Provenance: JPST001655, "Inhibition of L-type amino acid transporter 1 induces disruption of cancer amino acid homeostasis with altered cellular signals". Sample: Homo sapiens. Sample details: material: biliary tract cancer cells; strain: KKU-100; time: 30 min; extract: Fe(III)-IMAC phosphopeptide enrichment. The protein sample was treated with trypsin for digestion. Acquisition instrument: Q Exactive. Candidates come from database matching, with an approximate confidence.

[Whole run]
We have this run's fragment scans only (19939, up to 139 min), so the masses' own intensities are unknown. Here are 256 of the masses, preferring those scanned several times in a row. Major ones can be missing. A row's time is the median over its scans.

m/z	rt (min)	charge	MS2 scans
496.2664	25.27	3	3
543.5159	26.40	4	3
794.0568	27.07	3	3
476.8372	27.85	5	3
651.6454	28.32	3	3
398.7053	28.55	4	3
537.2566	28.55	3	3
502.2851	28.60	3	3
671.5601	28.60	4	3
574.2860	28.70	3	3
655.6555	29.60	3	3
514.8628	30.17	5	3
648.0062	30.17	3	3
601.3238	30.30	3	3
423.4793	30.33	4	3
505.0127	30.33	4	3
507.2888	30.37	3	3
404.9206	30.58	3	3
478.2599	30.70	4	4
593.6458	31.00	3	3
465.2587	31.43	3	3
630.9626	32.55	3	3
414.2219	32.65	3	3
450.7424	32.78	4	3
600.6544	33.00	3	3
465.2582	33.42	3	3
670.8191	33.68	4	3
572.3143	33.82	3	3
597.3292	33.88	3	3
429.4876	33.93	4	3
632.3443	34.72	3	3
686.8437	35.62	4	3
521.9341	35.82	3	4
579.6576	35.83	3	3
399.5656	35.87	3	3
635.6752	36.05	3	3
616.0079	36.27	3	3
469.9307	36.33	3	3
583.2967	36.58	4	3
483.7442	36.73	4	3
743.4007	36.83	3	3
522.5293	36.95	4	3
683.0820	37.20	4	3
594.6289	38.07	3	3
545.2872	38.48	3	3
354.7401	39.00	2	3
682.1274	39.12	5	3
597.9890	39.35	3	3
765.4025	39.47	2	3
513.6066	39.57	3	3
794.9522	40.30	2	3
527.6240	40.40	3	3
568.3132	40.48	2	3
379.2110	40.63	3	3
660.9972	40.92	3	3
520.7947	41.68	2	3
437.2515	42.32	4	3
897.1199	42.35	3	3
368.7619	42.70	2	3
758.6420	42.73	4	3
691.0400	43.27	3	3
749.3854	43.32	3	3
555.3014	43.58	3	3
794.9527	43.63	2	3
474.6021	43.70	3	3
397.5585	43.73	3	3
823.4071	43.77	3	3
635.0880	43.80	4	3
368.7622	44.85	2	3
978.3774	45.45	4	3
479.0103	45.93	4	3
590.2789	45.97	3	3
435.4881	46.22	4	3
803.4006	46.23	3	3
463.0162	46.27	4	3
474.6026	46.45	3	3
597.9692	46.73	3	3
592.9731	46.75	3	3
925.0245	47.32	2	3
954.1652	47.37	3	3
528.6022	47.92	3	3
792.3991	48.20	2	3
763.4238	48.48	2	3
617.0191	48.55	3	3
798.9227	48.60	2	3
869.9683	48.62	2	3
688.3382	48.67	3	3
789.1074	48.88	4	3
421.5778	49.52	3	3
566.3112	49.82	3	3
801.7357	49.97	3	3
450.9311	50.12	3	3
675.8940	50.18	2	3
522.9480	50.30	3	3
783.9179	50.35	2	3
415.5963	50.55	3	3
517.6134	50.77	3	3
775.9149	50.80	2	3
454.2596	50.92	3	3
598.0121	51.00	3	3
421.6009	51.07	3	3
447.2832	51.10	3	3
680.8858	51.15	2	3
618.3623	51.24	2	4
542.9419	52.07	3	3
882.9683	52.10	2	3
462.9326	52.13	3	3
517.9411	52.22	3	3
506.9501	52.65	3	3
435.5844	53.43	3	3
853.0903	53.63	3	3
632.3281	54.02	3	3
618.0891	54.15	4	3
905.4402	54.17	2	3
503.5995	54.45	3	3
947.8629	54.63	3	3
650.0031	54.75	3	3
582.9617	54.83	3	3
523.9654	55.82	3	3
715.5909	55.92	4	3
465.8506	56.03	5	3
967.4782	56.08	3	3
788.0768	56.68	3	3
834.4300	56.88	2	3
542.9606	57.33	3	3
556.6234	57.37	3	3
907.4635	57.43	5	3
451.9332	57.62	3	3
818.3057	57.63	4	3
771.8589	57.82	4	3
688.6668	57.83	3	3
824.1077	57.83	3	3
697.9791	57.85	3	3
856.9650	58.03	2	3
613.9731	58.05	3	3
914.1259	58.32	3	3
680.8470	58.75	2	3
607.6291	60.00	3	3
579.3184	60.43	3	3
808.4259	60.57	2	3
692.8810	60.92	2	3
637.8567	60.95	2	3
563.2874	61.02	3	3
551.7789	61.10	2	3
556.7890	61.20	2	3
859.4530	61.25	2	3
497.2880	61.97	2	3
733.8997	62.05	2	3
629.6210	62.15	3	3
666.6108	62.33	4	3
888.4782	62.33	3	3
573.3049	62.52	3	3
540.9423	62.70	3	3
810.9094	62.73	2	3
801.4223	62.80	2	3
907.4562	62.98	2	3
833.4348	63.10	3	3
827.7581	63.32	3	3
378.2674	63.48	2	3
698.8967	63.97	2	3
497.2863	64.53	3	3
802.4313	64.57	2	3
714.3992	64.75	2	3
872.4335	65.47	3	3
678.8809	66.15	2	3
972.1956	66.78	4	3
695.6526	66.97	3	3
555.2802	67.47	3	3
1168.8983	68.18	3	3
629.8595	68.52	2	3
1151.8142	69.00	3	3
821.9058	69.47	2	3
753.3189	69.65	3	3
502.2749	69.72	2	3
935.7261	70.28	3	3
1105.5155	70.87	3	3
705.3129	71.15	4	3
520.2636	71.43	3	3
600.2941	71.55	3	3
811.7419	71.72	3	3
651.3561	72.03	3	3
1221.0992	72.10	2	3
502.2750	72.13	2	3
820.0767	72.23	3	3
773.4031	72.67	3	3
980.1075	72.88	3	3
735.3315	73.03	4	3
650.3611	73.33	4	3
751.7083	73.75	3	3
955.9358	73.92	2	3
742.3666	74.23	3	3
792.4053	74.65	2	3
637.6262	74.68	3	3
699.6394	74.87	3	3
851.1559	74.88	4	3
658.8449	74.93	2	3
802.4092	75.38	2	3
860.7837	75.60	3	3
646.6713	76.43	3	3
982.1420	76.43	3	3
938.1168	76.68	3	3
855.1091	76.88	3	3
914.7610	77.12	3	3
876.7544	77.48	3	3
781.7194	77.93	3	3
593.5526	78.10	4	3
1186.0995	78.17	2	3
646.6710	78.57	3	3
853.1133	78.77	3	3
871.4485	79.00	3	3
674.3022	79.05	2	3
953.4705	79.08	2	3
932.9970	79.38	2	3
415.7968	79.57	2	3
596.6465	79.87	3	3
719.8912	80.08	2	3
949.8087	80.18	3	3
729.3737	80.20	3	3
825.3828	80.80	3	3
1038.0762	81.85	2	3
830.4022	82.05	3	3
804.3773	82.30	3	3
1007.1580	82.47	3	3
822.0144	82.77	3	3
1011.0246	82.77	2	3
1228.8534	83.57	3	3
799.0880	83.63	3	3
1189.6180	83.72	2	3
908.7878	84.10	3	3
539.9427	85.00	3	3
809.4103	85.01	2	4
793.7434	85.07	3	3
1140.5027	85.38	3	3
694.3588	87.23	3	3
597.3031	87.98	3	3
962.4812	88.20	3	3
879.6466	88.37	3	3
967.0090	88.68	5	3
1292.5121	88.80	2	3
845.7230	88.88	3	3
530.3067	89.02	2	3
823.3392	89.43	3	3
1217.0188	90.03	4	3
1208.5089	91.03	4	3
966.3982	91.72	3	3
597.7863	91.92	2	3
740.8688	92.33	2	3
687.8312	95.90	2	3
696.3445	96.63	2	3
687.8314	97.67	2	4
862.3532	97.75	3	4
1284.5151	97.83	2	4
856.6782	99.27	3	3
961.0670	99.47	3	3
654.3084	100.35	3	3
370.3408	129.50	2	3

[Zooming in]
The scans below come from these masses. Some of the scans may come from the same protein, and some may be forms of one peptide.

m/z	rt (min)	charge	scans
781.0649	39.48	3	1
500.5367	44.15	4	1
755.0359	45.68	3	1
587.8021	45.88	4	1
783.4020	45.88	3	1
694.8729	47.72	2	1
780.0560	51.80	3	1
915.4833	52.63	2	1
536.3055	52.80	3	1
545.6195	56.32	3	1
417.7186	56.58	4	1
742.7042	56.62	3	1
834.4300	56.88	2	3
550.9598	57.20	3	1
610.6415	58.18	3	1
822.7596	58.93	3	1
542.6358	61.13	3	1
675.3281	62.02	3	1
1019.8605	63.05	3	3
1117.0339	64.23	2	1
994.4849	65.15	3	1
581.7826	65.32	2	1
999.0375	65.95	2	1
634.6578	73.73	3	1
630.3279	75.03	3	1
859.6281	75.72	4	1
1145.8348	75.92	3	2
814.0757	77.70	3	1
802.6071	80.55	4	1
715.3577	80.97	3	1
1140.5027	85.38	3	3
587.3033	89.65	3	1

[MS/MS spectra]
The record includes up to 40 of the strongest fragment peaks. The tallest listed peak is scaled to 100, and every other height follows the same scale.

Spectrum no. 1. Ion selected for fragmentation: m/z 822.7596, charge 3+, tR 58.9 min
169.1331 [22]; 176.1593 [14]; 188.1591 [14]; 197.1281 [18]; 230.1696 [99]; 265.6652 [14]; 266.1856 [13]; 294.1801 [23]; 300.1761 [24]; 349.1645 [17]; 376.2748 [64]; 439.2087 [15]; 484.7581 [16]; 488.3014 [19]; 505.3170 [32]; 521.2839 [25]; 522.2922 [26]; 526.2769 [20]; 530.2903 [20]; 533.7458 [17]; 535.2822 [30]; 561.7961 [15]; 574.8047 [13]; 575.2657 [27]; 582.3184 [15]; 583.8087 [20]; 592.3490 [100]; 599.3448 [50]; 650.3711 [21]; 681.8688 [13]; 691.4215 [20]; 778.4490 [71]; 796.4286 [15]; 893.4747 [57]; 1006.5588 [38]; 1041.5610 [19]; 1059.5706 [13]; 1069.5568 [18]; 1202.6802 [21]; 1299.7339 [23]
Candidates:
1. [TMT6plex]-SGRS[Phospho]PTGNTPPVIDSVSEK[TMT6plex] - probable
2. [TMT6plex]-S[Phospho]GRSPTGNTPPVIDSVSEK[TMT6plex] - unlikely
The fragments leave the site open.
Marked peaks for the leading candidate: 592.3490 y3; 230.1696 cleaved tag; 778.4490 y5; 376.2748 y1; 893.4747 y6; 599.3448 b4-98; 1006.5588 y7; 505.3170 y2; 535.2822 b9-98^2+; 575.2657 b9-18^2+; 522.2922 PPVID internal; 300.1761 b4-98^2+; 1299.7339 y10; 294.1801 PPV internal; 169.1331 PV-28 internal; 1202.6802 y9; 650.3711 y10^2+; 583.8087 b10-98^2+; 691.4215 y4; 197.1281 PV internal; 1069.5568 b9-98; 349.1645 b4^2+; 533.7458 b8^2+; 484.7581 b8-98^2+; 439.2087 b6-18^2+; 265.6652 b3^2+; 681.8688 b12-98^2+

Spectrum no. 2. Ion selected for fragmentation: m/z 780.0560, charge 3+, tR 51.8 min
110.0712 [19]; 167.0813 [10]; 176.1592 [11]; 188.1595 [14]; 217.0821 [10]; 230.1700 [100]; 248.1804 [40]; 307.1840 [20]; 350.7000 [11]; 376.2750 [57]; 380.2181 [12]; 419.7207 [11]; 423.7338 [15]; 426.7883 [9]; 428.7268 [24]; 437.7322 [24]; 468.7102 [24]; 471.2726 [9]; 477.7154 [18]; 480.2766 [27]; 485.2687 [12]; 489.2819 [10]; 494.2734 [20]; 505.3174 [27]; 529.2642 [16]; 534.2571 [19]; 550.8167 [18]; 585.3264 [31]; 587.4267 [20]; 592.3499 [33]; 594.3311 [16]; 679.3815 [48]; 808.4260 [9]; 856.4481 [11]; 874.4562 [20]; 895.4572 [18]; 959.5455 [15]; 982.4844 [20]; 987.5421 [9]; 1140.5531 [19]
Candidates:
1. [TMT6plex]-RTGS[Phospho]SSSILSASSESSEK[TMT6plex] - likely
2. [TMT6plex]-RT[Phospho]GSSSSILSASSESSEK[TMT6plex] - unlikely
3. [TMT6plex]-RTGSS[Phospho]SSILSASSESSEK[TMT6plex] - unlikely
The fragments leave the site open.
Marked peaks for the leading candidate: 230.1700 cleaved tag; 376.2750 y1; 679.3815 y4; 592.3499 y3; 505.3174 y2; 437.7322 b7-98^2+; 307.1840 b4-98^2+; 982.4844 y7; 494.2734 b8-98^2+; 874.4562 b7-98; 534.2571 b8-18^2+; 1140.5531 y9; 550.8167 b9-98^2+; 895.4572 y6; 477.7154 b7-18^2+; 594.3311 b10-98^2+; 350.7000 b5-98^2+; 217.0821 SE internal; 808.4260 y5; 987.5421 b8-98

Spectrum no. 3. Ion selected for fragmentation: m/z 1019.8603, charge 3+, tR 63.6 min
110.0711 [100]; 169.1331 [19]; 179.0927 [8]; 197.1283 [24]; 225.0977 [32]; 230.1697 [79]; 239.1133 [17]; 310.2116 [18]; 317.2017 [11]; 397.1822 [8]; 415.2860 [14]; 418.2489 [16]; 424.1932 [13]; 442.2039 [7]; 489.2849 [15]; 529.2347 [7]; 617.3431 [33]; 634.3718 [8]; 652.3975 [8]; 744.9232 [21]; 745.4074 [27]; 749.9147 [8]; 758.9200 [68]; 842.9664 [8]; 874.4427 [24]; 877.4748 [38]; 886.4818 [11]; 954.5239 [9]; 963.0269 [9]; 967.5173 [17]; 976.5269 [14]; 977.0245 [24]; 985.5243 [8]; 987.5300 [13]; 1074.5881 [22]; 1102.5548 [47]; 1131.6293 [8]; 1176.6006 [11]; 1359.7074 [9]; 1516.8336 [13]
Candidates: no confident match

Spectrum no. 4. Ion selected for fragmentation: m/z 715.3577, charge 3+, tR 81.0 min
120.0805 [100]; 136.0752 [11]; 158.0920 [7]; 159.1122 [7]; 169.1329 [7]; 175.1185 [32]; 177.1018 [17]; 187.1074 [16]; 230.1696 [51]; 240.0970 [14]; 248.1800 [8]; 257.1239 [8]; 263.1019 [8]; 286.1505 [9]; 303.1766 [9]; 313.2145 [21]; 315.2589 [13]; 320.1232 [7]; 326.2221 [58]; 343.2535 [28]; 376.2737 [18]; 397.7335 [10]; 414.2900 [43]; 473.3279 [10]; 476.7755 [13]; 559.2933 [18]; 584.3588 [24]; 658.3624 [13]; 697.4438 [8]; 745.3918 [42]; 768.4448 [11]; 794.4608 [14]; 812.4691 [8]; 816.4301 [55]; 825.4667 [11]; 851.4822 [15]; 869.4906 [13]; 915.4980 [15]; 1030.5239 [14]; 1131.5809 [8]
Candidates:
1. [TMT6plex]-IATS[Phospho]LDGFDVASVQQQR - likely
2. [TMT6plex]-IAT[Phospho]SLDGFDVASVQQQR - unlikely
The fragments leave the site open.
Marked peaks for the leading candidate: 120.0805 imm(F); 816.4301 y7; 230.1696 cleaved tag; 414.2900 b2; 745.3918 y6; 175.1185 y1; 343.2535 b1; 584.3588 b4-98; 559.2933 y4; 187.1074 SV internal; 915.4980 y8; 1030.5239 y9; 315.2589 a1; 658.3624 y5; 869.4906 b7-98; 303.1766 y2; 286.1505 y2-17; 812.4691 b6-98; 1131.5809 b9-98; 257.1239 QQ internal; 263.1019 FD internal; 697.4438 b5-98; 320.1232 DGF internal; 159.1122 SV-28 internal; 158.0920 y1-17

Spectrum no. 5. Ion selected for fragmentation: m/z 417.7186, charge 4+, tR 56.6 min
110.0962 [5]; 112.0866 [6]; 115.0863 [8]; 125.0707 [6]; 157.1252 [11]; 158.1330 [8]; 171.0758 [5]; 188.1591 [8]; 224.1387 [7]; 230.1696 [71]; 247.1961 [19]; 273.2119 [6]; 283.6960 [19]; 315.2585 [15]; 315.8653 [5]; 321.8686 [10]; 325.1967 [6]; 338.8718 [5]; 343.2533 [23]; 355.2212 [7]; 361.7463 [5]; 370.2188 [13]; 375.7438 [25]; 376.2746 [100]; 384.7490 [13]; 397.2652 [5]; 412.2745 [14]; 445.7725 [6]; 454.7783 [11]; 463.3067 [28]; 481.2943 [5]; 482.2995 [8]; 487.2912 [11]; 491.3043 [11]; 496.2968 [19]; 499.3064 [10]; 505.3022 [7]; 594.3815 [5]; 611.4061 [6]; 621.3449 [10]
Candidates:
1. [TMT6plex]-LS[Phospho]SLRAS[Phospho]TSK[TMT6plex] - possible
2. [TMT6plex]-LS[Phospho]SLRAST[Phospho]SK[TMT6plex] - unlikely
3. [TMT6plex]-LSS[Phospho]LRAS[Phospho]TSK[TMT6plex] - unlikely
4. [TMT6plex]-LSS[Phospho]LRAST[Phospho]SK[TMT6plex] - unlikely
The fragments leave the site open.
Marked peaks for the leading candidate: 376.2746 y1; 230.1696 cleaved tag; 463.3067 y2; 343.2533 b1; 315.2585 a1; 412.2745 b2-98; 384.7490 b5-98^2+; 499.3064 b3-98; 112.0866 imm(R-17)

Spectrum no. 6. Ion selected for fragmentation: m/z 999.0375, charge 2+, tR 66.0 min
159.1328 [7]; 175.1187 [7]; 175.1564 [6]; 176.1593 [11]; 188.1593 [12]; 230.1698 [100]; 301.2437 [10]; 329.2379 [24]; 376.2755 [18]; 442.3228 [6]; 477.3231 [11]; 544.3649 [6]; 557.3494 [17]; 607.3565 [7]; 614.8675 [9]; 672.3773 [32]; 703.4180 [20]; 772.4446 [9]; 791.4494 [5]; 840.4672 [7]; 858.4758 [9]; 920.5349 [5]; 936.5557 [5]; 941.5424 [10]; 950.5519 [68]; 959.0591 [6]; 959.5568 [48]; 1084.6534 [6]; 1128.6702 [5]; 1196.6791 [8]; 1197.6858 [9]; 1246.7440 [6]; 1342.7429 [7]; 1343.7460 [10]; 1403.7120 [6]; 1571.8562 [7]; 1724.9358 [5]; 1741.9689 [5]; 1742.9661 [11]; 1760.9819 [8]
Candidates:
1. [TMT6plex]-VLDDVSIRS[Phospho]PETK[TMT6plex] - confident
Marked peaks: 230.1698 cleaved tag; 672.3773 b4; 329.2379 b1; 703.4180 y4; 376.2755 y1; 557.3494 b3; 477.3231 y2; 1343.7460 y10-98 M+1; 301.2437 a1; 858.4758 b6; 1197.6858 b9-98 M+1; 772.4446 y5-98; 1196.6791 b9-98; 840.4672 b6-18; 1342.7429 y10-98; 442.3228 b2

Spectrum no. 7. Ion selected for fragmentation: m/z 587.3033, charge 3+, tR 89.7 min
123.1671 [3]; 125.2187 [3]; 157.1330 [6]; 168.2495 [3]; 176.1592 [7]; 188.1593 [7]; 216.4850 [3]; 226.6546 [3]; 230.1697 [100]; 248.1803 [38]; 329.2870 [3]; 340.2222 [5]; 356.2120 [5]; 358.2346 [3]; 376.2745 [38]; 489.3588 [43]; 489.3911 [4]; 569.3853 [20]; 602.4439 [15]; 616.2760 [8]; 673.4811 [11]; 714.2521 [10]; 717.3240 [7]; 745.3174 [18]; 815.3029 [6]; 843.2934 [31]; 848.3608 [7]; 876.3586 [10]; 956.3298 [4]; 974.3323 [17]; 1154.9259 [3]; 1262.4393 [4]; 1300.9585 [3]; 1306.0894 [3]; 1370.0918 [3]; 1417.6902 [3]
Candidates:
1. [TMT6plex]-SDS[Phospho]DEMLAILK[TMT6plex] - likely
2. [TMT6plex]-S[Phospho]DSDEMLAILK[TMT6plex] - unlikely
The fragments leave the site open.
Marked peaks for the leading candidate: 230.1697 cleaved tag; 489.3588 y2; 376.2745 y1; 843.2934 b5; 745.3174 b5-98; 974.3323 b6; 602.4439 y3; 673.4811 y4; 714.2521 b4; 876.3586 b6-98; 616.2760 b4-98; 815.3029 a5; 956.3298 b6-18

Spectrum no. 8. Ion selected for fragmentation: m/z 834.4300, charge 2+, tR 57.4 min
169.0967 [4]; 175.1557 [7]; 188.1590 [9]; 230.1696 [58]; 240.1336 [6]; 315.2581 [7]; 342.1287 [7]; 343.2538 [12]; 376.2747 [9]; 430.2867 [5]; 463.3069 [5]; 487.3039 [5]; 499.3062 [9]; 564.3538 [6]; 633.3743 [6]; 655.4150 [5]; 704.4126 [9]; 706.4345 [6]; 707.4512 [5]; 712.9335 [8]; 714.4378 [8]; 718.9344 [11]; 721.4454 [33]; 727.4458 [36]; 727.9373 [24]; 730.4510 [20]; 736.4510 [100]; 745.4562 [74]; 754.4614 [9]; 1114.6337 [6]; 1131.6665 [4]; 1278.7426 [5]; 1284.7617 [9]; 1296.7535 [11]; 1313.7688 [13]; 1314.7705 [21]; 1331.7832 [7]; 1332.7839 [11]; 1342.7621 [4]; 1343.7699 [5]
Candidates:
1. [TMT6plex]-LSS[Phospho]LRAS[Phospho]TSK[TMT6plex] - probable
Marked peaks: 230.1696 cleaved tag; 343.2538 b1; 499.3062 b3-98; 376.2747 y1; 704.4126 y5-98; 315.2581 a1; 564.3538 y3; 633.3743 y4-98; 430.2867 b2; 487.3039 y7-98^2+; 463.3069 y2

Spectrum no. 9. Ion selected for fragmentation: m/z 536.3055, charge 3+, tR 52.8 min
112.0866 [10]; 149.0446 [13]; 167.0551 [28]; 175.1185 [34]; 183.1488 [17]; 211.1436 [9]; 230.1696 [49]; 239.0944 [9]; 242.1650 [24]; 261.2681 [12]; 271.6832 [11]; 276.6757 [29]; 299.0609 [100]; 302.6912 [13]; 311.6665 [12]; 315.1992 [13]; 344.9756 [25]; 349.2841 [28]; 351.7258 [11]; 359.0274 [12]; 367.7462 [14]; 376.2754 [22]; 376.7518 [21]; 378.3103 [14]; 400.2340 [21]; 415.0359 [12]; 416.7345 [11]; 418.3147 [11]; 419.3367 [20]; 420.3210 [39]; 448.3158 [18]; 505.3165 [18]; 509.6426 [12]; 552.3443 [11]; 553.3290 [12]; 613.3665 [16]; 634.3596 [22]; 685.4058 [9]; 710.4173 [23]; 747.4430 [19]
Candidates:
1. [TMT6plex]-PRS[Phospho]PILEEK[TMT6plex] - confident
Marked peaks: 230.1696 cleaved tag; 276.6757 b3-98^2+; 242.1650 b2^2+; 634.3596 y3; 376.2754 y1; 747.4430 y4; 505.3165 y2; 552.3443 b3-98; 112.0866 imm(R-17)

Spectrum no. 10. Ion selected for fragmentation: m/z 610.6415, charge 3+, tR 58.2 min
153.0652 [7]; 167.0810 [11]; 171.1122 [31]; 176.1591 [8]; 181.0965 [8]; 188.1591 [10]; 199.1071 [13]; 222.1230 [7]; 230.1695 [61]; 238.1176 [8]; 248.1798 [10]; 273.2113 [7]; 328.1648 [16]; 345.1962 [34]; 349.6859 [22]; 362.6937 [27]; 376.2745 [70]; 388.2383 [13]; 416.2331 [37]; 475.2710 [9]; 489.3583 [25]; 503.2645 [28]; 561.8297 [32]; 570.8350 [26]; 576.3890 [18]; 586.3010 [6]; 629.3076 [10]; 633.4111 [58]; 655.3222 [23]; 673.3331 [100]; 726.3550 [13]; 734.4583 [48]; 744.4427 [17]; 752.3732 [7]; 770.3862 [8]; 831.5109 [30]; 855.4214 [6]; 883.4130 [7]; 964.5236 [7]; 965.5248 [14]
Candidates:
1. [TMT6plex]-DASTS[Phospho]PMPTGSLK[TMT6plex] - likely
2. [TMT6plex]-DAST[Phospho]SPMPTGSLK[TMT6plex] - unlikely
The fragments leave the site open.
Marked peaks for the leading candidate: 673.3331 b5-98; 376.2745 y1; 230.1695 cleaved tag; 633.4111 y4; 734.4583 y5; 416.2331 b2; 345.1962 b1; 171.1122 PT-28 internal; 831.5109 y6; 503.2645 b3; 489.3583 y2; 655.3222 y10-18^2+; 576.3890 y3; 199.1071 PT internal; 388.2383 a2; 475.2710 a3; 770.3862 b6-98; 181.0965 PT-18 internal; 586.3010 b4-18

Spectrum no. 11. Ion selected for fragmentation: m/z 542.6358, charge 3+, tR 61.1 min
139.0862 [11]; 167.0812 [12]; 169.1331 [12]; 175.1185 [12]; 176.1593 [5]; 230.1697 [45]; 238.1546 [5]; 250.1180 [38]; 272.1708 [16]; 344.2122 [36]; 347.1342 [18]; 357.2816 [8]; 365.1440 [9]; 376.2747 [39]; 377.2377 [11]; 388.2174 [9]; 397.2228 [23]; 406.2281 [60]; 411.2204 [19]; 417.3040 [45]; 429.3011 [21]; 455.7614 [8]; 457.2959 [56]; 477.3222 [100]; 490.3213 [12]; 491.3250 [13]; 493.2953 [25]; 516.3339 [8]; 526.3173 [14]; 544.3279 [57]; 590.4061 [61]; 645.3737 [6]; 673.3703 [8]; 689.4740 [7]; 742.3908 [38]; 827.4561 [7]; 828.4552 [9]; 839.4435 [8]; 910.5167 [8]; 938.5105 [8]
Candidates:
1. [TMT6plex]-NLSES[Phospho]PVITK[TMT6plex] - confident
Marked peaks: 477.3222 y2; 590.4061 y3; 544.3279 b3; 457.2959 b2; 230.1697 cleaved tag; 376.2747 y1; 742.3908 b5-98; 344.2122 b1; 429.3011 a2; 526.3173 b3-18; 673.3703 b4; 516.3339 a3; 839.4435 b6-98; 938.5105 b7-98; 689.4740 y4; 645.3737 a4

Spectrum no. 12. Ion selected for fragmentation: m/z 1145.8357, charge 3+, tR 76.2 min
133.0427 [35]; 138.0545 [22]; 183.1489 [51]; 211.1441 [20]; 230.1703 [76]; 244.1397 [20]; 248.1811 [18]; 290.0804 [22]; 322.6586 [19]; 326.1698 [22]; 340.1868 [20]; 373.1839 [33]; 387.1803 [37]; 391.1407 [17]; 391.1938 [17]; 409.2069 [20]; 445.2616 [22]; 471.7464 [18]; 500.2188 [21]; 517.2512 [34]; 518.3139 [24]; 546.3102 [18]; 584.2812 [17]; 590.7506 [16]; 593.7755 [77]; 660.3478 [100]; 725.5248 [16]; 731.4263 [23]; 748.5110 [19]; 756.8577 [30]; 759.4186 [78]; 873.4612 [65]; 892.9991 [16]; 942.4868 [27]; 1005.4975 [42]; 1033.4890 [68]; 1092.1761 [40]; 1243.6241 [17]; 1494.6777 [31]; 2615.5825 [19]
Candidates:
1. [TMT6plex]-TNTNVNC[Carbamidomethyl]PIEC[Carbamidomethyl]FM[Oxidation]PLDVQADREDS[Phospho]RE - probable
Marked peaks: 660.3478 b4; 759.4186 b5; 593.7755 y10-98^2+; 230.1703 cleaved tag; 1033.4890 b7; 873.4612 b6; 183.1489 PI-28 internal; 1005.4975 a7; 387.1803 y6-98^2+; 133.0427 imm(C(cam)); 373.1839 y3-98; 518.3139 a3; 731.4263 a5; 326.1698 PLD internal; 445.2616 b2; 290.0804 EC[Carbamidomethyl] internal; 500.2188 C[Carbamidomethyl]PIE internal; 340.1868 PIE internal; 211.1441 PI internal; 546.3102 b3; 1243.6241 b9

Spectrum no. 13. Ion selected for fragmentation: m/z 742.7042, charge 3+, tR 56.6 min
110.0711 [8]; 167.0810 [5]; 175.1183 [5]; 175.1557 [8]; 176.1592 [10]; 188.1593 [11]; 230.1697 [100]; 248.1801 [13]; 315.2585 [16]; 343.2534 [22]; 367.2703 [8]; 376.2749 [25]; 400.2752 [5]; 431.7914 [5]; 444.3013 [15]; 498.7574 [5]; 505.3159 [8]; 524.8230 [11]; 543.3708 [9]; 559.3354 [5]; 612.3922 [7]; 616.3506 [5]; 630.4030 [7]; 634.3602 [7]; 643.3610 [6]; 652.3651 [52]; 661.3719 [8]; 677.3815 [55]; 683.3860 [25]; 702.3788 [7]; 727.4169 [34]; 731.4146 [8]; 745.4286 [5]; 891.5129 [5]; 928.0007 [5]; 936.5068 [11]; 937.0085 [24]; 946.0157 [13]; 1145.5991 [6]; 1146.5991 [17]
Candidates:
1. [TMT6plex]-LTVS[Phospho]DGES[Phospho]GEEK[TMT6plex]K[TMT6plex] - confident
Marked peaks: 230.1697 cleaved tag; 652.3651 y8-98^2+; 727.4169 b5-98; 376.2749 y1; 343.2534 b1; 315.2585 a1; 444.3013 b2; 524.8230 y5^2+; 543.3708 b3; 367.2703 y2^2+; 612.3922 b4-98; 559.3354 y6-98^2+; 431.7914 y3^2+; 616.3506 EEK[TMT6plex] internal

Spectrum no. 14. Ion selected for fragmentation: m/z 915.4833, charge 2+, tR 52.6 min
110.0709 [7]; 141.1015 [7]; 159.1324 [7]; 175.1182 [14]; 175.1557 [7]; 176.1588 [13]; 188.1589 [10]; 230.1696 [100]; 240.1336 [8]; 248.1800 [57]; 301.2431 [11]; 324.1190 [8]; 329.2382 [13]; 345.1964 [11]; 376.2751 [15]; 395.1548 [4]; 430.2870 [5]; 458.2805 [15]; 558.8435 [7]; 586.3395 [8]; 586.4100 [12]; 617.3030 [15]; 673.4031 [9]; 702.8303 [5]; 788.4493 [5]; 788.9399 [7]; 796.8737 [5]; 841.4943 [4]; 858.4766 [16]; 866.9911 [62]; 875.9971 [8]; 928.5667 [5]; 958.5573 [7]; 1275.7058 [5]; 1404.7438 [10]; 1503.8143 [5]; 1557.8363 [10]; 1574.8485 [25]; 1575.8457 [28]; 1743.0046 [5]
Candidates:
1. [TMT6plex]-VEQATK[TMT6plex]PS[Phospho]FER - likely
2. [TMT6plex]-VEQAT[Phospho]K[TMT6plex]PSFER - unlikely
The fragments leave the site open.
Marked peaks for the leading candidate: 230.1696 cleaved tag; 458.2805 b2; 617.3030 y5-98; 175.1182 y1; 329.2382 b1; 301.2431 a1; 586.3395 b3; 430.2870 a2

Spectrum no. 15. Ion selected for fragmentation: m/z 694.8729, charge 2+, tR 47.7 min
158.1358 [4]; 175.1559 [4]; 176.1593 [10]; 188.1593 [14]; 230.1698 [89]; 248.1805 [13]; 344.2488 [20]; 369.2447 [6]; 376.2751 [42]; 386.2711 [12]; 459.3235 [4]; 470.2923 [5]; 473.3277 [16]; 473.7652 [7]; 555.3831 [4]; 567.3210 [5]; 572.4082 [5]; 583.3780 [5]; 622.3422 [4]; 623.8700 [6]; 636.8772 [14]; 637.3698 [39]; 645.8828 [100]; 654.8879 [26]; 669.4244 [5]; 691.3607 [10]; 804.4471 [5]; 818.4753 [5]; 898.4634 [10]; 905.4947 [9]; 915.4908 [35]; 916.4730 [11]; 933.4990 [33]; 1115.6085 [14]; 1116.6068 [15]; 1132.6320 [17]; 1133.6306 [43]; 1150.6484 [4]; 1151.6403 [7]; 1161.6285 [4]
Candidates:
1. [TMT6plex]-RTLS[Phospho]MDK[TMT6plex] - confident
Marked peaks: 645.8828 precursor-98^2+; 230.1698 cleaved tag; 376.2751 y1; 915.4908 b6-98; 386.2711 b1; 691.3607 y4-98; 905.4947 y6-98; 572.4082 a3; 583.3780 b3-17; 669.4244 b4-98; 470.2923 b2-17; 804.4471 y5-98; 459.3235 a2; 622.3422 y3

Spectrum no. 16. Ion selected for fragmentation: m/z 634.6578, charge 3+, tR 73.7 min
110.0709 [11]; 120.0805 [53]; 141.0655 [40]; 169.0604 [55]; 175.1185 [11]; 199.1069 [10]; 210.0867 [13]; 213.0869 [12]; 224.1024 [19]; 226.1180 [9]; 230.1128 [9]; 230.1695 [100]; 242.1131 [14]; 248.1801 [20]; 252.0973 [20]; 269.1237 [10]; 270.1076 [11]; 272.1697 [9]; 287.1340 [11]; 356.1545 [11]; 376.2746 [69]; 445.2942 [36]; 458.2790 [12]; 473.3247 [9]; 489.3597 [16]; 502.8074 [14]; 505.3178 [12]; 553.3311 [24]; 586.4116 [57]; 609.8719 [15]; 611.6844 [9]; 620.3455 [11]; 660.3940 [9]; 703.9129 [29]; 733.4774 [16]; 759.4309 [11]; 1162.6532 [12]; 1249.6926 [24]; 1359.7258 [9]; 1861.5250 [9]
Candidates:
1. [Acetyl]-S[Phospho]GTQSTITDRFPLK[TMT6plex] - likely
2. [Acetyl]-SGT[Phospho]QSTITDRFPLK[TMT6plex] - unlikely
The fragments leave the site open.
Marked peaks for the leading candidate: 230.1695 cleaved tag; 376.2746 y1; 586.4116 y3; 169.0604 b2-98; 120.0805 imm(F); 445.2942 y5^2+; 703.9129 y10^2+; 553.3311 y7^2+; 733.4774 y4; 489.3597 y2; 609.8719 y8^2+; 502.8074 y6^2+; 759.4309 y11-17^2+; 270.1076 b3-98; 287.1340 GTQ internal; 269.1237 GTQ-18 internal; 660.3940 y9^2+; 230.1128 TQ internal

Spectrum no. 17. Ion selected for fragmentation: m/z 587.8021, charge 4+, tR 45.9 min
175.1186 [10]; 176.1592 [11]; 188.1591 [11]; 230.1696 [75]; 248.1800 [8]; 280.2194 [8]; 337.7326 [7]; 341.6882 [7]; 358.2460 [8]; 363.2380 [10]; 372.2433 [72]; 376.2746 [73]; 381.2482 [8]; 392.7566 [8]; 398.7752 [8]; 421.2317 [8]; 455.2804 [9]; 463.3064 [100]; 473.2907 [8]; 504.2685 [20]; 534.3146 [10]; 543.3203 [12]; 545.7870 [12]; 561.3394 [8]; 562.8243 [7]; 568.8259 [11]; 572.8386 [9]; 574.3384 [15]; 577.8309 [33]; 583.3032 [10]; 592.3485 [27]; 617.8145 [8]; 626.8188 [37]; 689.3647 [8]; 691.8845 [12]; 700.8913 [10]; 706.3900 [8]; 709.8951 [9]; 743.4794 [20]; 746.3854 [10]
Candidates:
1. [TMT6plex]-K[TMT6plex]SS[Phospho]PSTGSLDSGNESK[TMT6plex] - likely
2. [TMT6plex]-K[TMT6plex]SSPST[Phospho]GSLDSGNESK[TMT6plex] - unlikely
3. [TMT6plex]-K[TMT6plex]S[Phospho]SPSTGSLDSGNESK[TMT6plex] - unlikely
The fragments leave the site open.
Marked peaks for the leading candidate: 463.3064 y2; 230.1696 cleaved tag; 376.2746 y1; 372.2433 b3-98^2+; 626.8188 b8-18^2+; 592.3485 y3; 504.2685 b5-18^2+; 743.4794 b3-98; 574.3384 y3-18; 543.3203 b7-98^2+; 700.8913 b10-98^2+; 746.3854 y5-17; 689.3647 y4-17; 421.2317 b3^2+; 706.3900 y4; 337.7326 b2^2+

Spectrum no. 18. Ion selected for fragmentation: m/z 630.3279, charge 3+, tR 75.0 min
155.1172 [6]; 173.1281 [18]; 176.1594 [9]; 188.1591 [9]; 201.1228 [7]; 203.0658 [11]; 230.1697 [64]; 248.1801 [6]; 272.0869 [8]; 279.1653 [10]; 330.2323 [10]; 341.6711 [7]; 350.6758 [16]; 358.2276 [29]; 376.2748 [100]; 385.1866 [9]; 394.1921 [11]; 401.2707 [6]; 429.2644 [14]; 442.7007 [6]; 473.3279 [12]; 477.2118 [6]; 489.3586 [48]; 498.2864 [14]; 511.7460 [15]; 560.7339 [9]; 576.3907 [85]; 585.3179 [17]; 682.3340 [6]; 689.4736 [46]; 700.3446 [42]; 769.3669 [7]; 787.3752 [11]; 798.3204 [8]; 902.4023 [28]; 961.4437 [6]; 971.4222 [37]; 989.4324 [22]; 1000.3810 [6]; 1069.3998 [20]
Candidates:
1. [TMT6plex]-QAS[Phospho]SDSDSILSLK[TMT6plex] - probable
2. [TMT6plex]-QASS[Phospho]DSDSILSLK[TMT6plex] - unlikely
The fragments leave the site open.
Marked peaks for the leading candidate: 376.2748 y1; 576.3907 y3; 230.1697 cleaved tag; 489.3586 y2; 689.4736 y4; 700.3446 b5-98; 358.2276 b1; 902.4023 b7-98; 989.4324 b8-98; 1069.3998 b8-18; 173.1281 SI-28 internal; 585.3179 b4-98; 498.2864 b3-98; 429.2644 b2; 203.0658 SD internal; 787.3752 b6-98; 330.2323 a1; 798.3204 b5; 201.1228 SI internal; 1000.3810 b7; 401.2707 a2

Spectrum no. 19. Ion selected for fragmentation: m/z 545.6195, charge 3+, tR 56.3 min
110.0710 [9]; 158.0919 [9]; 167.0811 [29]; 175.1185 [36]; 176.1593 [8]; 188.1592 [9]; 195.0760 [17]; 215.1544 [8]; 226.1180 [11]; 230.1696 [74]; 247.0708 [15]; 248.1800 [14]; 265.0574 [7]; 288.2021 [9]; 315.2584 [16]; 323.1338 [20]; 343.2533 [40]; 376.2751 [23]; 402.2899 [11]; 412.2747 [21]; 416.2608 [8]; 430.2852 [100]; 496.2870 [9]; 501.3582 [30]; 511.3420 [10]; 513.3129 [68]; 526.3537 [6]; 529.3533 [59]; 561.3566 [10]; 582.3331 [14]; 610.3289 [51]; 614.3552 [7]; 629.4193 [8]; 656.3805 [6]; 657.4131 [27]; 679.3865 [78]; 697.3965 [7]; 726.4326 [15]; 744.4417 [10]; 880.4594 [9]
Candidates:
1. [TMT6plex]-LSVQSNPS[Phospho]PQLR - confident
Marked peaks: 430.2852 b2; 679.3865 y6-98; 230.1696 cleaved tag; 513.3129 y4; 529.3533 b3; 343.2533 b1; 175.1185 y1; 501.3582 a3; 657.4131 b4; 412.2747 b2-18; 315.2584 a1; 726.4326 b5-18; 582.3331 y5-98; 226.1180 PQ internal; 402.2899 a2; 511.3420 b3-18; 744.4417 b5; 158.0919 y1-17; 496.2870 y4-17; 288.2021 y2; 880.4594 y8-98; 416.2608 y3; 629.4193 a4; 265.0574 PS[Phospho] internal

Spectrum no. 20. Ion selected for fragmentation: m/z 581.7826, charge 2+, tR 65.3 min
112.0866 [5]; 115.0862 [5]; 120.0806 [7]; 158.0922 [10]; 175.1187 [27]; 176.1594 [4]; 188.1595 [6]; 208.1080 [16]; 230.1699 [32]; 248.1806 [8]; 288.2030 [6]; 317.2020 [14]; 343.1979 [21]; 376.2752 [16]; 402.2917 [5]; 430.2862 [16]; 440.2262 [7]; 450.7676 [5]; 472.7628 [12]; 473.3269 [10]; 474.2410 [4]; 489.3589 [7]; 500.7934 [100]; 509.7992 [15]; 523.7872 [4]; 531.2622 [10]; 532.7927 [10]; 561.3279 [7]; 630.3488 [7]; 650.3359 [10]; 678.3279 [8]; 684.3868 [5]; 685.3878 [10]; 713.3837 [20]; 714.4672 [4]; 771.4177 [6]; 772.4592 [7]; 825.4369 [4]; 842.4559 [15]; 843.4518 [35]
Candidates:
1. [TMT6plex]-SLMS[Phospho]M[Oxidation]IR - confident
Marked peaks: 230.1699 cleaved tag; 175.1187 y1; 430.2862 b2; 317.2020 b1; 158.0922 y1-17; 532.7927 precursor-98^2+; 630.3488 b4-98; 561.3279 b3; 288.2030 y2; 112.0866 imm(R-17); 402.2917 a2

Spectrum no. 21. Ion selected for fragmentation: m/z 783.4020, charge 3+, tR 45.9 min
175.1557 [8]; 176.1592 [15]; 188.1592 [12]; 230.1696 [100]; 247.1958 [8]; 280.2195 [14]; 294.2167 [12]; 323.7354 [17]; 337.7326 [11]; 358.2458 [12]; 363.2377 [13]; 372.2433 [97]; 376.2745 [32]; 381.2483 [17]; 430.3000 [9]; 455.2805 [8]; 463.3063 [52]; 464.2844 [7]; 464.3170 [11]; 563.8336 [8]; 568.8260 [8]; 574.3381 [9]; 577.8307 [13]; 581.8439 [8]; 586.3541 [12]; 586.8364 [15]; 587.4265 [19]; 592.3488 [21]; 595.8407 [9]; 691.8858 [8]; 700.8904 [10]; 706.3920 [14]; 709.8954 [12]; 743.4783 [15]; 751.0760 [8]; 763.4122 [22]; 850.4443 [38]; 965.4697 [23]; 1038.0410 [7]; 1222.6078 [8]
Candidates:
1. [TMT6plex]-K[TMT6plex]SS[Phospho]PSTGSLDSGNESK[TMT6plex] - probable
Marked peaks: 230.1696 cleaved tag; 372.2433 b3-98^2+; 463.3063 y2; 850.4443 y6; 376.2745 y1; 965.4697 y7; 763.4122 y5; 592.3488 y3; 587.4265 b1; 743.4783 b3-98; 586.8364 b8-98^2+; 706.3920 y4; 294.2167 b1^2+; 337.7326 b2^2+; 700.8904 b10-98^2+; 574.3381 y3-18; 1222.6078 y10; 464.2844 b5-98^2+

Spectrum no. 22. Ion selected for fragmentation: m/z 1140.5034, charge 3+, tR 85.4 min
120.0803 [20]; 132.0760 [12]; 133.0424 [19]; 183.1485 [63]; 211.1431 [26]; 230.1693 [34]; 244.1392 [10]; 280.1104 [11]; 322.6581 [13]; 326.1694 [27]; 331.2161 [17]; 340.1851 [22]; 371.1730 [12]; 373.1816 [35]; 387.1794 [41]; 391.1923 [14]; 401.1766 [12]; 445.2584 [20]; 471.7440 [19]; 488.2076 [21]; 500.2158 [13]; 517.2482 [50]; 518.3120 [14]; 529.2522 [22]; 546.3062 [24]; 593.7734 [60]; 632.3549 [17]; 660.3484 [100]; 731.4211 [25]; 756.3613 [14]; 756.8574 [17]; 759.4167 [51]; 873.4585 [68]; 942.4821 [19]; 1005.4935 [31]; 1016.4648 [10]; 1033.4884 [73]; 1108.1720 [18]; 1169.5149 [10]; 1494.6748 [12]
Compared with scan 12, the neutral mass is about 16.00 Da lighter. Shared peaks include that scan's b2, b3, b4, b5, b6 and b7.
Candidates:
1. [TMT6plex]-TNTNVNC[Carbamidomethyl]PIEC[Carbamidomethyl]FMPLDVQADREDS[Phospho]RE - probable
Marked peaks: 660.3484 b4; 1033.4884 b7; 873.4585 b6; 183.1485 PI-28 internal; 593.7734 y10-98^2+; 759.4167 b5; 387.1794 y6-98^2+; 373.1816 y3-98; 230.1693 cleaved tag; 1005.4935 a7; 326.1694 PLD internal; 211.1431 PI internal; 731.4211 a5; 546.3062 b3; 340.1851 PIE internal; 488.2076 y4-98; 120.0803 imm(F); 445.2584 b2; 133.0424 imm(C(cam)); 331.2161 b1; 632.3549 a4; 756.8574 y13-98^2+ M+1; 756.3613 y13-98^2+; 518.3120 a3; 500.2158 C[Carbamidomethyl]PIE internal; 371.1730 C[Carbamidomethyl]PI internal; 401.1766 DRE internal; 1016.4648 b7-17

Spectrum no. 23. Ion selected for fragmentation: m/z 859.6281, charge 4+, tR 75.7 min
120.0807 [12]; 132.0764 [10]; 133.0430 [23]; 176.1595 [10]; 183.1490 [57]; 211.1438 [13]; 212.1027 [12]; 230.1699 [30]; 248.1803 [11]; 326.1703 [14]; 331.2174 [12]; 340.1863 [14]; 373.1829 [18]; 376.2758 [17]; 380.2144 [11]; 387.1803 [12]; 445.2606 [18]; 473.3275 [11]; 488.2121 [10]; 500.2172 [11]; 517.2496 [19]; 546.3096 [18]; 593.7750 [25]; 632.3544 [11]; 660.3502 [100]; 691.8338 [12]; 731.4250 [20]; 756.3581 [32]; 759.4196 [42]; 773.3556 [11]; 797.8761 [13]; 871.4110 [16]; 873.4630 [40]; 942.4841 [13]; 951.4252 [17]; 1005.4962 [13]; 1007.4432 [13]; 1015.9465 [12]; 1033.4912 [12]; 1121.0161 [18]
The same neutral mass as scan 12, at another charge and at about the same time. Recurring here: scan 12's b2, b3, b4, b5, b6 and b7.
Candidates:
1. [TMT6plex]-TNTNVNC[Carbamidomethyl]PIEC[Carbamidomethyl]FM[Oxidation]PLDVQADREDS[Phospho]RE - probable
Marked peaks: 660.3502 b4; 183.1490 PI-28 internal; 759.4196 b5; 873.4630 b6; 756.3581 y13-98^2+; 230.1699 cleaved tag; 593.7750 y10-98^2+; 133.0430 imm(C(cam)); 731.4250 a5; 373.1829 y3-98; 445.2606 b2; 546.3096 b3; 326.1703 PLD internal; 340.1863 PIE internal; 211.1438 PI internal; 1005.4962 a7; 1033.4912 b7; 387.1803 y6-98^2+; 331.2174 b1; 120.0807 imm(F); 773.3556 y6-98; 632.3544 a4; 500.2172 C[Carbamidomethyl]PIE internal; 488.2121 y4-98

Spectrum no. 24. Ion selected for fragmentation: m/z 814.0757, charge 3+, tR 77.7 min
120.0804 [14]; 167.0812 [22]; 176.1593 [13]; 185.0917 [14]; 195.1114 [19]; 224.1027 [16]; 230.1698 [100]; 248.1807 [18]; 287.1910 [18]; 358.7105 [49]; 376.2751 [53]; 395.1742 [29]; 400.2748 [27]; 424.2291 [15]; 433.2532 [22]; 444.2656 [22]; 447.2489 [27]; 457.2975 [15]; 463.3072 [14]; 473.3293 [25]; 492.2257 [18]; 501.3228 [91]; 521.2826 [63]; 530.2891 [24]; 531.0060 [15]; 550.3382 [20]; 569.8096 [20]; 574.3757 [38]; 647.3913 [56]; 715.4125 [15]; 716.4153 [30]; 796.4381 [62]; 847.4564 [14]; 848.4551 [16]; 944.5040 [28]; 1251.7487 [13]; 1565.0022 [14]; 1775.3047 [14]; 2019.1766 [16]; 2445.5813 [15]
Candidates:
1. [TMT6plex]-GIGLGNYHPATENPGT[Phospho]SSK[TMT6plex] picked at isotope +2 - likely
2. [TMT6plex]-GIGLGNYHPAT[Phospho]ENPGTSSK[TMT6plex] picked at isotope +2 - unlikely
The fragments leave the site open.
Marked peaks for the leading candidate: 230.1698 cleaved tag; 521.2826 b8^2+; 376.2751 y1; 400.2748 b2; 550.3382 y3; 569.8096 b9^2+; 287.1910 b1; 457.2975 b3; 463.3072 y2

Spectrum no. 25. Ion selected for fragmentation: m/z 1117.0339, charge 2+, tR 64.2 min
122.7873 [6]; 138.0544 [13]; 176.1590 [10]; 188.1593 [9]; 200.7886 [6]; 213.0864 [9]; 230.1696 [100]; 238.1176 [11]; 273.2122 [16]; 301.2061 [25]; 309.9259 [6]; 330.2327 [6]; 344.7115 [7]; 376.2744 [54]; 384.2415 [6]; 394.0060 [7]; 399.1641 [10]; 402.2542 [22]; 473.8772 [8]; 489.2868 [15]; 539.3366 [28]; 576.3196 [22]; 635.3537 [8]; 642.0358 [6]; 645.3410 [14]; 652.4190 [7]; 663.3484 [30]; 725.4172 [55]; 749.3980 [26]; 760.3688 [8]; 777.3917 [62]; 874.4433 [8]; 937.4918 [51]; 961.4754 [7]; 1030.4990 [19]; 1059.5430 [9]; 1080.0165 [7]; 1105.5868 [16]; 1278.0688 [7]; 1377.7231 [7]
Candidates:
1. [TMT6plex]-ATSSSNPSS[Phospho]PAPDWYK[TMT6plex] - confident
Marked peaks: 230.1696 cleaved tag; 777.3917 b6; 725.4172 y3; 376.2744 y1; 937.4918 y5; 663.3484 b5; 539.3366 y2; 749.3980 a6; 301.2061 b1; 576.3196 b4; 402.2542 b2; 1030.4990 b9-98; 1105.5868 y7; 273.2122 a1; 489.2868 b3; 645.3410 b5-18; 399.1641 PDW internal; 213.0864 PD internal; 635.3537 a5; 874.4433 b7; 760.3688 b6-17; 961.4754 b8; 384.2415 b2-18

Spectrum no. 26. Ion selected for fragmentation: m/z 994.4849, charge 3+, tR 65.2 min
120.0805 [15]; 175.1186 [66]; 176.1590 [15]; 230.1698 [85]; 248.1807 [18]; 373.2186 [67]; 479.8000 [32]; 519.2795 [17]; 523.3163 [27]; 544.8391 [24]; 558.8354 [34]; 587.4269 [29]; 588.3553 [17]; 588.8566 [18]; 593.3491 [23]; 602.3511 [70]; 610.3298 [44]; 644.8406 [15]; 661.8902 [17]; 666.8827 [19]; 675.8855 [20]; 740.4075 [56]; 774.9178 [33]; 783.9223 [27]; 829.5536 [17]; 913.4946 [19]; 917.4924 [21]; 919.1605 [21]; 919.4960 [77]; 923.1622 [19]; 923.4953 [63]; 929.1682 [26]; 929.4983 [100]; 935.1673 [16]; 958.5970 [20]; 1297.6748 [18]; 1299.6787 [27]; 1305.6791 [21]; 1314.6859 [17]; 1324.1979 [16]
Candidates:
1. [TMT6plex]-K[TMT6plex]LEESASFESLS[Phospho]PSSRPAS[Phospho]PTR - likely
2. [TMT6plex]-K[TMT6plex]LEESASFES[Phospho]LSPSSRPAS[Phospho]PTR - unlikely
3. [TMT6plex]-K[TMT6plex]LEESASFESLSPSS[Phospho]RPAS[Phospho]PTR - unlikely
4. [TMT6plex]-K[TMT6plex]LEESASFESLSPS[Phospho]SRPAS[Phospho]PTR - unlikely
The fragments leave the site open.
Marked peaks for the leading candidate: 230.1698 cleaved tag; 602.3511 b7^2+; 373.2186 y3; 175.1186 y1; 923.4953 b13-98^2+; 740.4075 b9^2+; 610.3298 y6-98; 558.8354 b6^2+; 774.9178 b10-18^2+; 479.8000 b4^2+; 587.4269 b1; 523.3163 b5^2+; 783.9223 b10^2+; 593.3491 b7-18^2+; 675.8855 b8^2+; 958.5970 b4; 666.8827 b8-18^2+; 519.2795 y10-98^2+; 829.5536 b3; 120.0805 imm(F)

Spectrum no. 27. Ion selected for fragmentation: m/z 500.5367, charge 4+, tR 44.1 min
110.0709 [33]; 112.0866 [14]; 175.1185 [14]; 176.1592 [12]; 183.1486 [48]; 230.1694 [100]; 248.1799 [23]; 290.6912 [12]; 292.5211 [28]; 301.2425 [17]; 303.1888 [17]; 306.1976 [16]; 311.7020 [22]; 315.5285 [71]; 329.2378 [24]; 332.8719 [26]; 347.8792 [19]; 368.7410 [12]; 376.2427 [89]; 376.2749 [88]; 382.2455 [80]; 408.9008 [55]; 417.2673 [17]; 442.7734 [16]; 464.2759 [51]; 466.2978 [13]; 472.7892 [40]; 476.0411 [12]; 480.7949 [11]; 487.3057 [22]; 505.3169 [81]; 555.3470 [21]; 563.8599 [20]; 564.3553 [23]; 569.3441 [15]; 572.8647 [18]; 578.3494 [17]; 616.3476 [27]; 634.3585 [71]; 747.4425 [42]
Compared with scan 9, the neutral mass is about 392.22 Da heavier. Shared peaks include scan 9's y1, y2, y3 and y4.
Candidates:
1. [TMT6plex]-VHRPRS[Phospho]PILEEK[TMT6plex] - confident
Marked peaks: 230.1694 cleaved tag; 376.2749 y1; 505.3169 y2; 634.3585 y3; 747.4425 y4; 472.7892 b6-98^2+; 110.0709 imm(H); 292.5211 b5^3+; 616.3476 y3-18; 329.2378 b1; 487.3057 y2-18; 311.7020 b3^2+; 303.1888 b3-17^2+; 301.2425 a1; 112.0866 imm(R-17); 466.2978 b2; 476.0411 precursor-98^4+

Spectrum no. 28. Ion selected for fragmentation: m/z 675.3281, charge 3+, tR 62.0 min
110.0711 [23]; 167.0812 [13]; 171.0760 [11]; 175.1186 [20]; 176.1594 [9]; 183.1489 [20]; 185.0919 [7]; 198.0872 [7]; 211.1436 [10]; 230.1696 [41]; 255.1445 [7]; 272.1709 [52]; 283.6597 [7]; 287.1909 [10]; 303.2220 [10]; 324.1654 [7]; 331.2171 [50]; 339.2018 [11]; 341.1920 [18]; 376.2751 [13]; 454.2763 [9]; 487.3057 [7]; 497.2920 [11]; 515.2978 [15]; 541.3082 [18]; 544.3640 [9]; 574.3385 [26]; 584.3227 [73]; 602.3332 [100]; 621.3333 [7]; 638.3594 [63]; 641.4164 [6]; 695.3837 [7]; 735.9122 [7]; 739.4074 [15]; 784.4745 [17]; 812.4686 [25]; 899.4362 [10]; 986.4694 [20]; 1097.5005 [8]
Candidates:
1. [TMT6plex]-TPSSPLQSC[Carbamidomethyl]TPSLS[Phospho]PR - confident
Marked peaks: 602.3332 b4; 584.3227 b4-18; 638.3594 y6-98; 272.1709 y2; 331.2171 b1; 230.1696 cleaved tag; 574.3385 a4; 812.4686 b6; 183.1489 PL-28 internal; 175.1186 y1; 986.4694 y9-98; 341.1920 y3-98; 541.3082 y5-98; 784.4745 a6; 515.2978 b3; 739.4074 y7-98; 167.0812 PS-18 internal; 497.2920 b3-18; 339.2018 PLQ internal; 211.1436 PL internal; 303.2220 a1; 899.4362 y8-98; 454.2763 y4-98; 255.1445 y2-17; 487.3057 a3; 185.0919 PS internal

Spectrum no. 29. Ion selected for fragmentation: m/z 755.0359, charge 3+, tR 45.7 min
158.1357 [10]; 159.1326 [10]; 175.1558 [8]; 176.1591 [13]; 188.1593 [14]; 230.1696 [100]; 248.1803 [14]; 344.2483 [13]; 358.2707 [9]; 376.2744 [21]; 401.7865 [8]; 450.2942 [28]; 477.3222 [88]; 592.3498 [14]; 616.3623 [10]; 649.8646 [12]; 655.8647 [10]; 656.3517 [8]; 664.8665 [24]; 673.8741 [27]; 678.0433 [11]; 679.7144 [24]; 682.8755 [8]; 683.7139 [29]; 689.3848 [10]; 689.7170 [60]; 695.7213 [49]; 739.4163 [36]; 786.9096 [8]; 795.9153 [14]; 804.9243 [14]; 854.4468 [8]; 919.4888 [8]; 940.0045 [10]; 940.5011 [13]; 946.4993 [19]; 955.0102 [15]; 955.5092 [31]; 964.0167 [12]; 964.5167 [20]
Candidates:
1. [TMT6plex]-RK[TMT6plex]SS[Phospho]TSGS[Phospho]DFDTK[TMT6plex] - unlikely
2. [TMT6plex]-RK[TMT6plex]SS[Phospho]TS[Phospho]GSDFDTK[TMT6plex] - unlikely
3. [TMT6plex]-RK[TMT6plex]SS[Phospho]T[Phospho]SGSDFDTK[TMT6plex] - unlikely
4. [TMT6plex]-RK[TMT6plex]S[Phospho]STSGS[Phospho]DFDTK[TMT6plex] - unlikely
The fragments leave the site open.
Marked peaks for the leading candidate: 230.1696 cleaved tag; 477.3222 y2; 739.4163 y4; 450.2942 b4-98^2+; 376.2744 y1; 592.3498 y3; 854.4468 y5

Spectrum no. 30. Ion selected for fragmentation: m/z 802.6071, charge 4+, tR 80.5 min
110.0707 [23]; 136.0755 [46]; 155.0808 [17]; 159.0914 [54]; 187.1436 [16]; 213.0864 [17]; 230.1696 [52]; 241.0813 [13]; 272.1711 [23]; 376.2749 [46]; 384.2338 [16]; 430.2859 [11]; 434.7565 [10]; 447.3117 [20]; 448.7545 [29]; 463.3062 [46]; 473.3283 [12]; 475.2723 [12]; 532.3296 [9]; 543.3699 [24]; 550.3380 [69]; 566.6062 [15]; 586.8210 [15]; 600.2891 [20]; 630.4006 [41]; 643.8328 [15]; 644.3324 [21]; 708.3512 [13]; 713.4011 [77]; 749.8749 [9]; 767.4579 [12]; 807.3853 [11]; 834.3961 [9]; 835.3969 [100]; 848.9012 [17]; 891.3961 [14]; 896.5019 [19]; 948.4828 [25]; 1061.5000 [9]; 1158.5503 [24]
Candidates: none found

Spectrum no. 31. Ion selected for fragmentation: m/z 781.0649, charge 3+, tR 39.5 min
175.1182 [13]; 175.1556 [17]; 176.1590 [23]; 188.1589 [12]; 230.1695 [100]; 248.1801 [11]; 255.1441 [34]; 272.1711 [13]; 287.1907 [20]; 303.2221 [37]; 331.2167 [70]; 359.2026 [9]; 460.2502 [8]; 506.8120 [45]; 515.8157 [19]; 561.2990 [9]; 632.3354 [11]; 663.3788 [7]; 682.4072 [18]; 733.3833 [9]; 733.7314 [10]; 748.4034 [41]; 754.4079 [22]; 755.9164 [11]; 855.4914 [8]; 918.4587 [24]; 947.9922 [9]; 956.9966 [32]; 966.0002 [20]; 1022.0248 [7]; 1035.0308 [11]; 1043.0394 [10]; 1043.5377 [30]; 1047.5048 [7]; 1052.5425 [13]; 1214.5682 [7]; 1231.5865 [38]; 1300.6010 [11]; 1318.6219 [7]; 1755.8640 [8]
Candidates:
1. [TMT6plex]-TPASK[TMT6plex]S[Phospho]PSEGQTATTSPR - likely
2. [TMT6plex]-TPAS[Phospho]K[TMT6plex]SPSEGQTATTSPR - unlikely
The fragments leave the site open.
Marked peaks for the leading candidate: 230.1695 cleaved tag; 331.2167 b1; 506.8120 b6-98^2+; 748.4034 precursor-98^3+; 1231.5865 y12; 303.2221 a1; 255.1441 y2-17; 956.9966 y17-98^2+; 918.4587 y9; 175.1182 y1; 272.1711 y2; 632.3354 y6; 755.9164 b11-98^2+; 1300.6010 y13-98; 561.2990 y5; 733.3833 y7; 359.2026 y3; 460.2502 y4; 1047.5048 y10; 663.3788 b9-98^2+; 1214.5682 y12-17

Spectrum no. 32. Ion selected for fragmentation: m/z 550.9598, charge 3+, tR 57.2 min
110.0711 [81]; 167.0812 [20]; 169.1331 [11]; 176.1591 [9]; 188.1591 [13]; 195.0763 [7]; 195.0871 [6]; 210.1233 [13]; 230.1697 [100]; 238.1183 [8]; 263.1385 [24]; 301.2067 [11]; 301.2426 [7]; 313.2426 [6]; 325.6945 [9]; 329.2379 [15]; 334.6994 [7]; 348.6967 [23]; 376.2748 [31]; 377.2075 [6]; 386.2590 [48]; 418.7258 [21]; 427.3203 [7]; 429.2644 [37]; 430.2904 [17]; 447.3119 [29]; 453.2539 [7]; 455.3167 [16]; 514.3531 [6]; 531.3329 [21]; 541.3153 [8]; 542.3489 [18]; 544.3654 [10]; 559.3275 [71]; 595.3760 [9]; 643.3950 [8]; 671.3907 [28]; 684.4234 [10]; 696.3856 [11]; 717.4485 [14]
Candidates:
1. [TMT6plex]-VTEHGT[Phospho]PK[TMT6plex]PF - confident
Marked peaks: 230.1697 cleaved tag; 110.0711 imm(H); 559.3275 b3; 263.1385 y2; 348.6967 b4^2+; 418.7258 b6-98^2+; 531.3329 a3; 455.3167 PK[TMT6plex] internal; 329.2379 b1; 717.4485 y4; 696.3856 b4; 541.3153 b3-18; 301.2426 a1; 427.3203 PK[TMT6plex]-28 internal; 377.2075 b5^2+; 195.0871 HG internal

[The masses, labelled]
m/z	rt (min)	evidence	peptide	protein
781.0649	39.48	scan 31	[TMT6plex]-TPASK[TMT6plex]S[Phospho]PSEGQTATTSPR (site uncertain)	APC
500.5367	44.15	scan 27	[TMT6plex]-VHRPRS[Phospho]PILEEK[TMT6plex]	BPTF
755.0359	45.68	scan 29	[TMT6plex]-RK[TMT6plex]SS[Phospho]TSGS[Phospho]DFDTK[TMT6plex] (only a guess)	ATRX, if the peptide is right
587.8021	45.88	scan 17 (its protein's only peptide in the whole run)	[TMT6plex]-K[TMT6plex]SS[Phospho]PSTGSLDSGNESK[TMT6plex] (site uncertain)	ACAP2 (rests on one peptide)
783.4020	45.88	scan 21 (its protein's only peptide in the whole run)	[TMT6plex]-K[TMT6plex]SS[Phospho]PSTGSLDSGNESK[TMT6plex]	ACAP2 (rests on one peptide)
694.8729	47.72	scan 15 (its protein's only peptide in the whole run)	[TMT6plex]-RTLS[Phospho]MDK[TMT6plex]	PFKL (rests on one peptide)
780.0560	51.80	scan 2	[TMT6plex]-RTGS[Phospho]SSSILSASSESSEK[TMT6plex] (site uncertain)	APC
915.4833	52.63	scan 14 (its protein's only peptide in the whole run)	[TMT6plex]-VEQATK[TMT6plex]PS[Phospho]FER (site uncertain)	RBMXL1 (rests on one peptide)
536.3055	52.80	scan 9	[TMT6plex]-PRS[Phospho]PILEEK[TMT6plex]	BPTF
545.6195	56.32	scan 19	[TMT6plex]-LSVQSNPS[Phospho]PQLR	ZC3H11A (or a close relative)
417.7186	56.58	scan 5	[TMT6plex]-LS[Phospho]SLRAS[Phospho]TSK[TMT6plex] (site uncertain)	RPS6
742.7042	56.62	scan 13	[TMT6plex]-LTVS[Phospho]DGES[Phospho]GEEK[TMT6plex]K[TMT6plex]	ATRX
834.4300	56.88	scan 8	[TMT6plex]-LSS[Phospho]LRAS[Phospho]TSK[TMT6plex]	RPS6
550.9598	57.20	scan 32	[TMT6plex]-VTEHGT[Phospho]PK[TMT6plex]PF	ARHGEF12
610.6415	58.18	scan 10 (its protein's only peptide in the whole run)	[TMT6plex]-DASTS[Phospho]PMPTGSLK[TMT6plex] (site uncertain)	KIAA1328 (rests on one peptide)
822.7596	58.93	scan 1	[TMT6plex]-SGRS[Phospho]PTGNTPPVIDSVSEK[TMT6plex] (site uncertain)	APC
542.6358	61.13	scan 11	[TMT6plex]-NLSES[Phospho]PVITK[TMT6plex]	BPTF
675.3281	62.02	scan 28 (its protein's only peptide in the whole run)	[TMT6plex]-TPSSPLQSC[Carbamidomethyl]TPSLS[Phospho]PR	ACD (rests on one peptide)
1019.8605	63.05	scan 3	unassigned	-
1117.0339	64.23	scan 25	[TMT6plex]-ATSSSNPSS[Phospho]PAPDWYK[TMT6plex]	ATRX
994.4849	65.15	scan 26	[TMT6plex]-K[TMT6plex]LEESASFESLS[Phospho]PSSRPAS[Phospho]PTR (site uncertain)	APC
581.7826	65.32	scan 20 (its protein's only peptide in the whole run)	[TMT6plex]-SLMS[Phospho]M[Oxidation]IR	SHTN1 (rests on one peptide)
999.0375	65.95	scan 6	[TMT6plex]-VLDDVSIRS[Phospho]PETK[TMT6plex]	BPTF
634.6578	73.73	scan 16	[Acetyl]-S[Phospho]GTQSTITDRFPLK[TMT6plex] (site uncertain)	ARHGEF12
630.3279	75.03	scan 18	[TMT6plex]-QAS[Phospho]SDSDSILSLK[TMT6plex] (site uncertain)	APC
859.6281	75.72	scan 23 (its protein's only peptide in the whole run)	[TMT6plex]-TNTNVNC[Carbamidomethyl]PIEC[Carbamidomethyl]FM[Oxidation]PLDVQADREDS[Phospho]RE	FN1 (rests on one peptide)
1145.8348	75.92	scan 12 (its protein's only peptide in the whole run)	[TMT6plex]-TNTNVNC[Carbamidomethyl]PIEC[Carbamidomethyl]FM[Oxidation]PLDVQADREDS[Phospho]RE	FN1 (rests on one peptide)
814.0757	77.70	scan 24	[TMT6plex]-GIGLGNYHPATENPGT[Phospho]SSK[TMT6plex] picked at isotope +2 (site uncertain)	APC
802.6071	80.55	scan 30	unassigned	-
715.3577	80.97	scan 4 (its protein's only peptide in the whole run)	[TMT6plex]-IATS[Phospho]LDGFDVASVQQQR (site uncertain)	PLIN3 (rests on one peptide)
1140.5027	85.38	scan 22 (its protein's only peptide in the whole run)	[TMT6plex]-TNTNVNC[Carbamidomethyl]PIEC[Carbamidomethyl]FMPLDVQADREDS[Phospho]RE	FN1 (rests on one peptide)
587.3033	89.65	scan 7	[TMT6plex]-SDS[Phospho]DEMLAILK[TMT6plex] (site uncertain)	ATRX

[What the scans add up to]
- Scans 1, 2, 18, 24, 26 and 31: 6 peptides of Adenomatous polyposis coli protein (APC, P25054). These scans cover residues 857-875, 2127-2139, 2255-2272, 2455-2476, 2566-2583 and 2671-2689 of its 2843 residues.
- Scans 6, 9, 11 and 27: 4 peptides of Nucleosome-remodeling factor subunit BPTF (BPTF, Q12830). These scans cover residues 211-222, 1227-1236 and 1292-1304 of its 3046 residues.
- Scans 7, 13 and 25: 3 peptides of Transcriptional regulator ATRX (ATRX, P46100). These scans cover residues 729-739, 1345-1357 and 1988-2003 of its 2492 residues. Scan 29 may belong here too.
- Scans 16 and 32: 2 peptides of Rho guanine nucleotide exchange factor 12 (ARHGEF12, Q9NZN5). These scans cover residues 2-15 and 731-740 of its 1544 residues.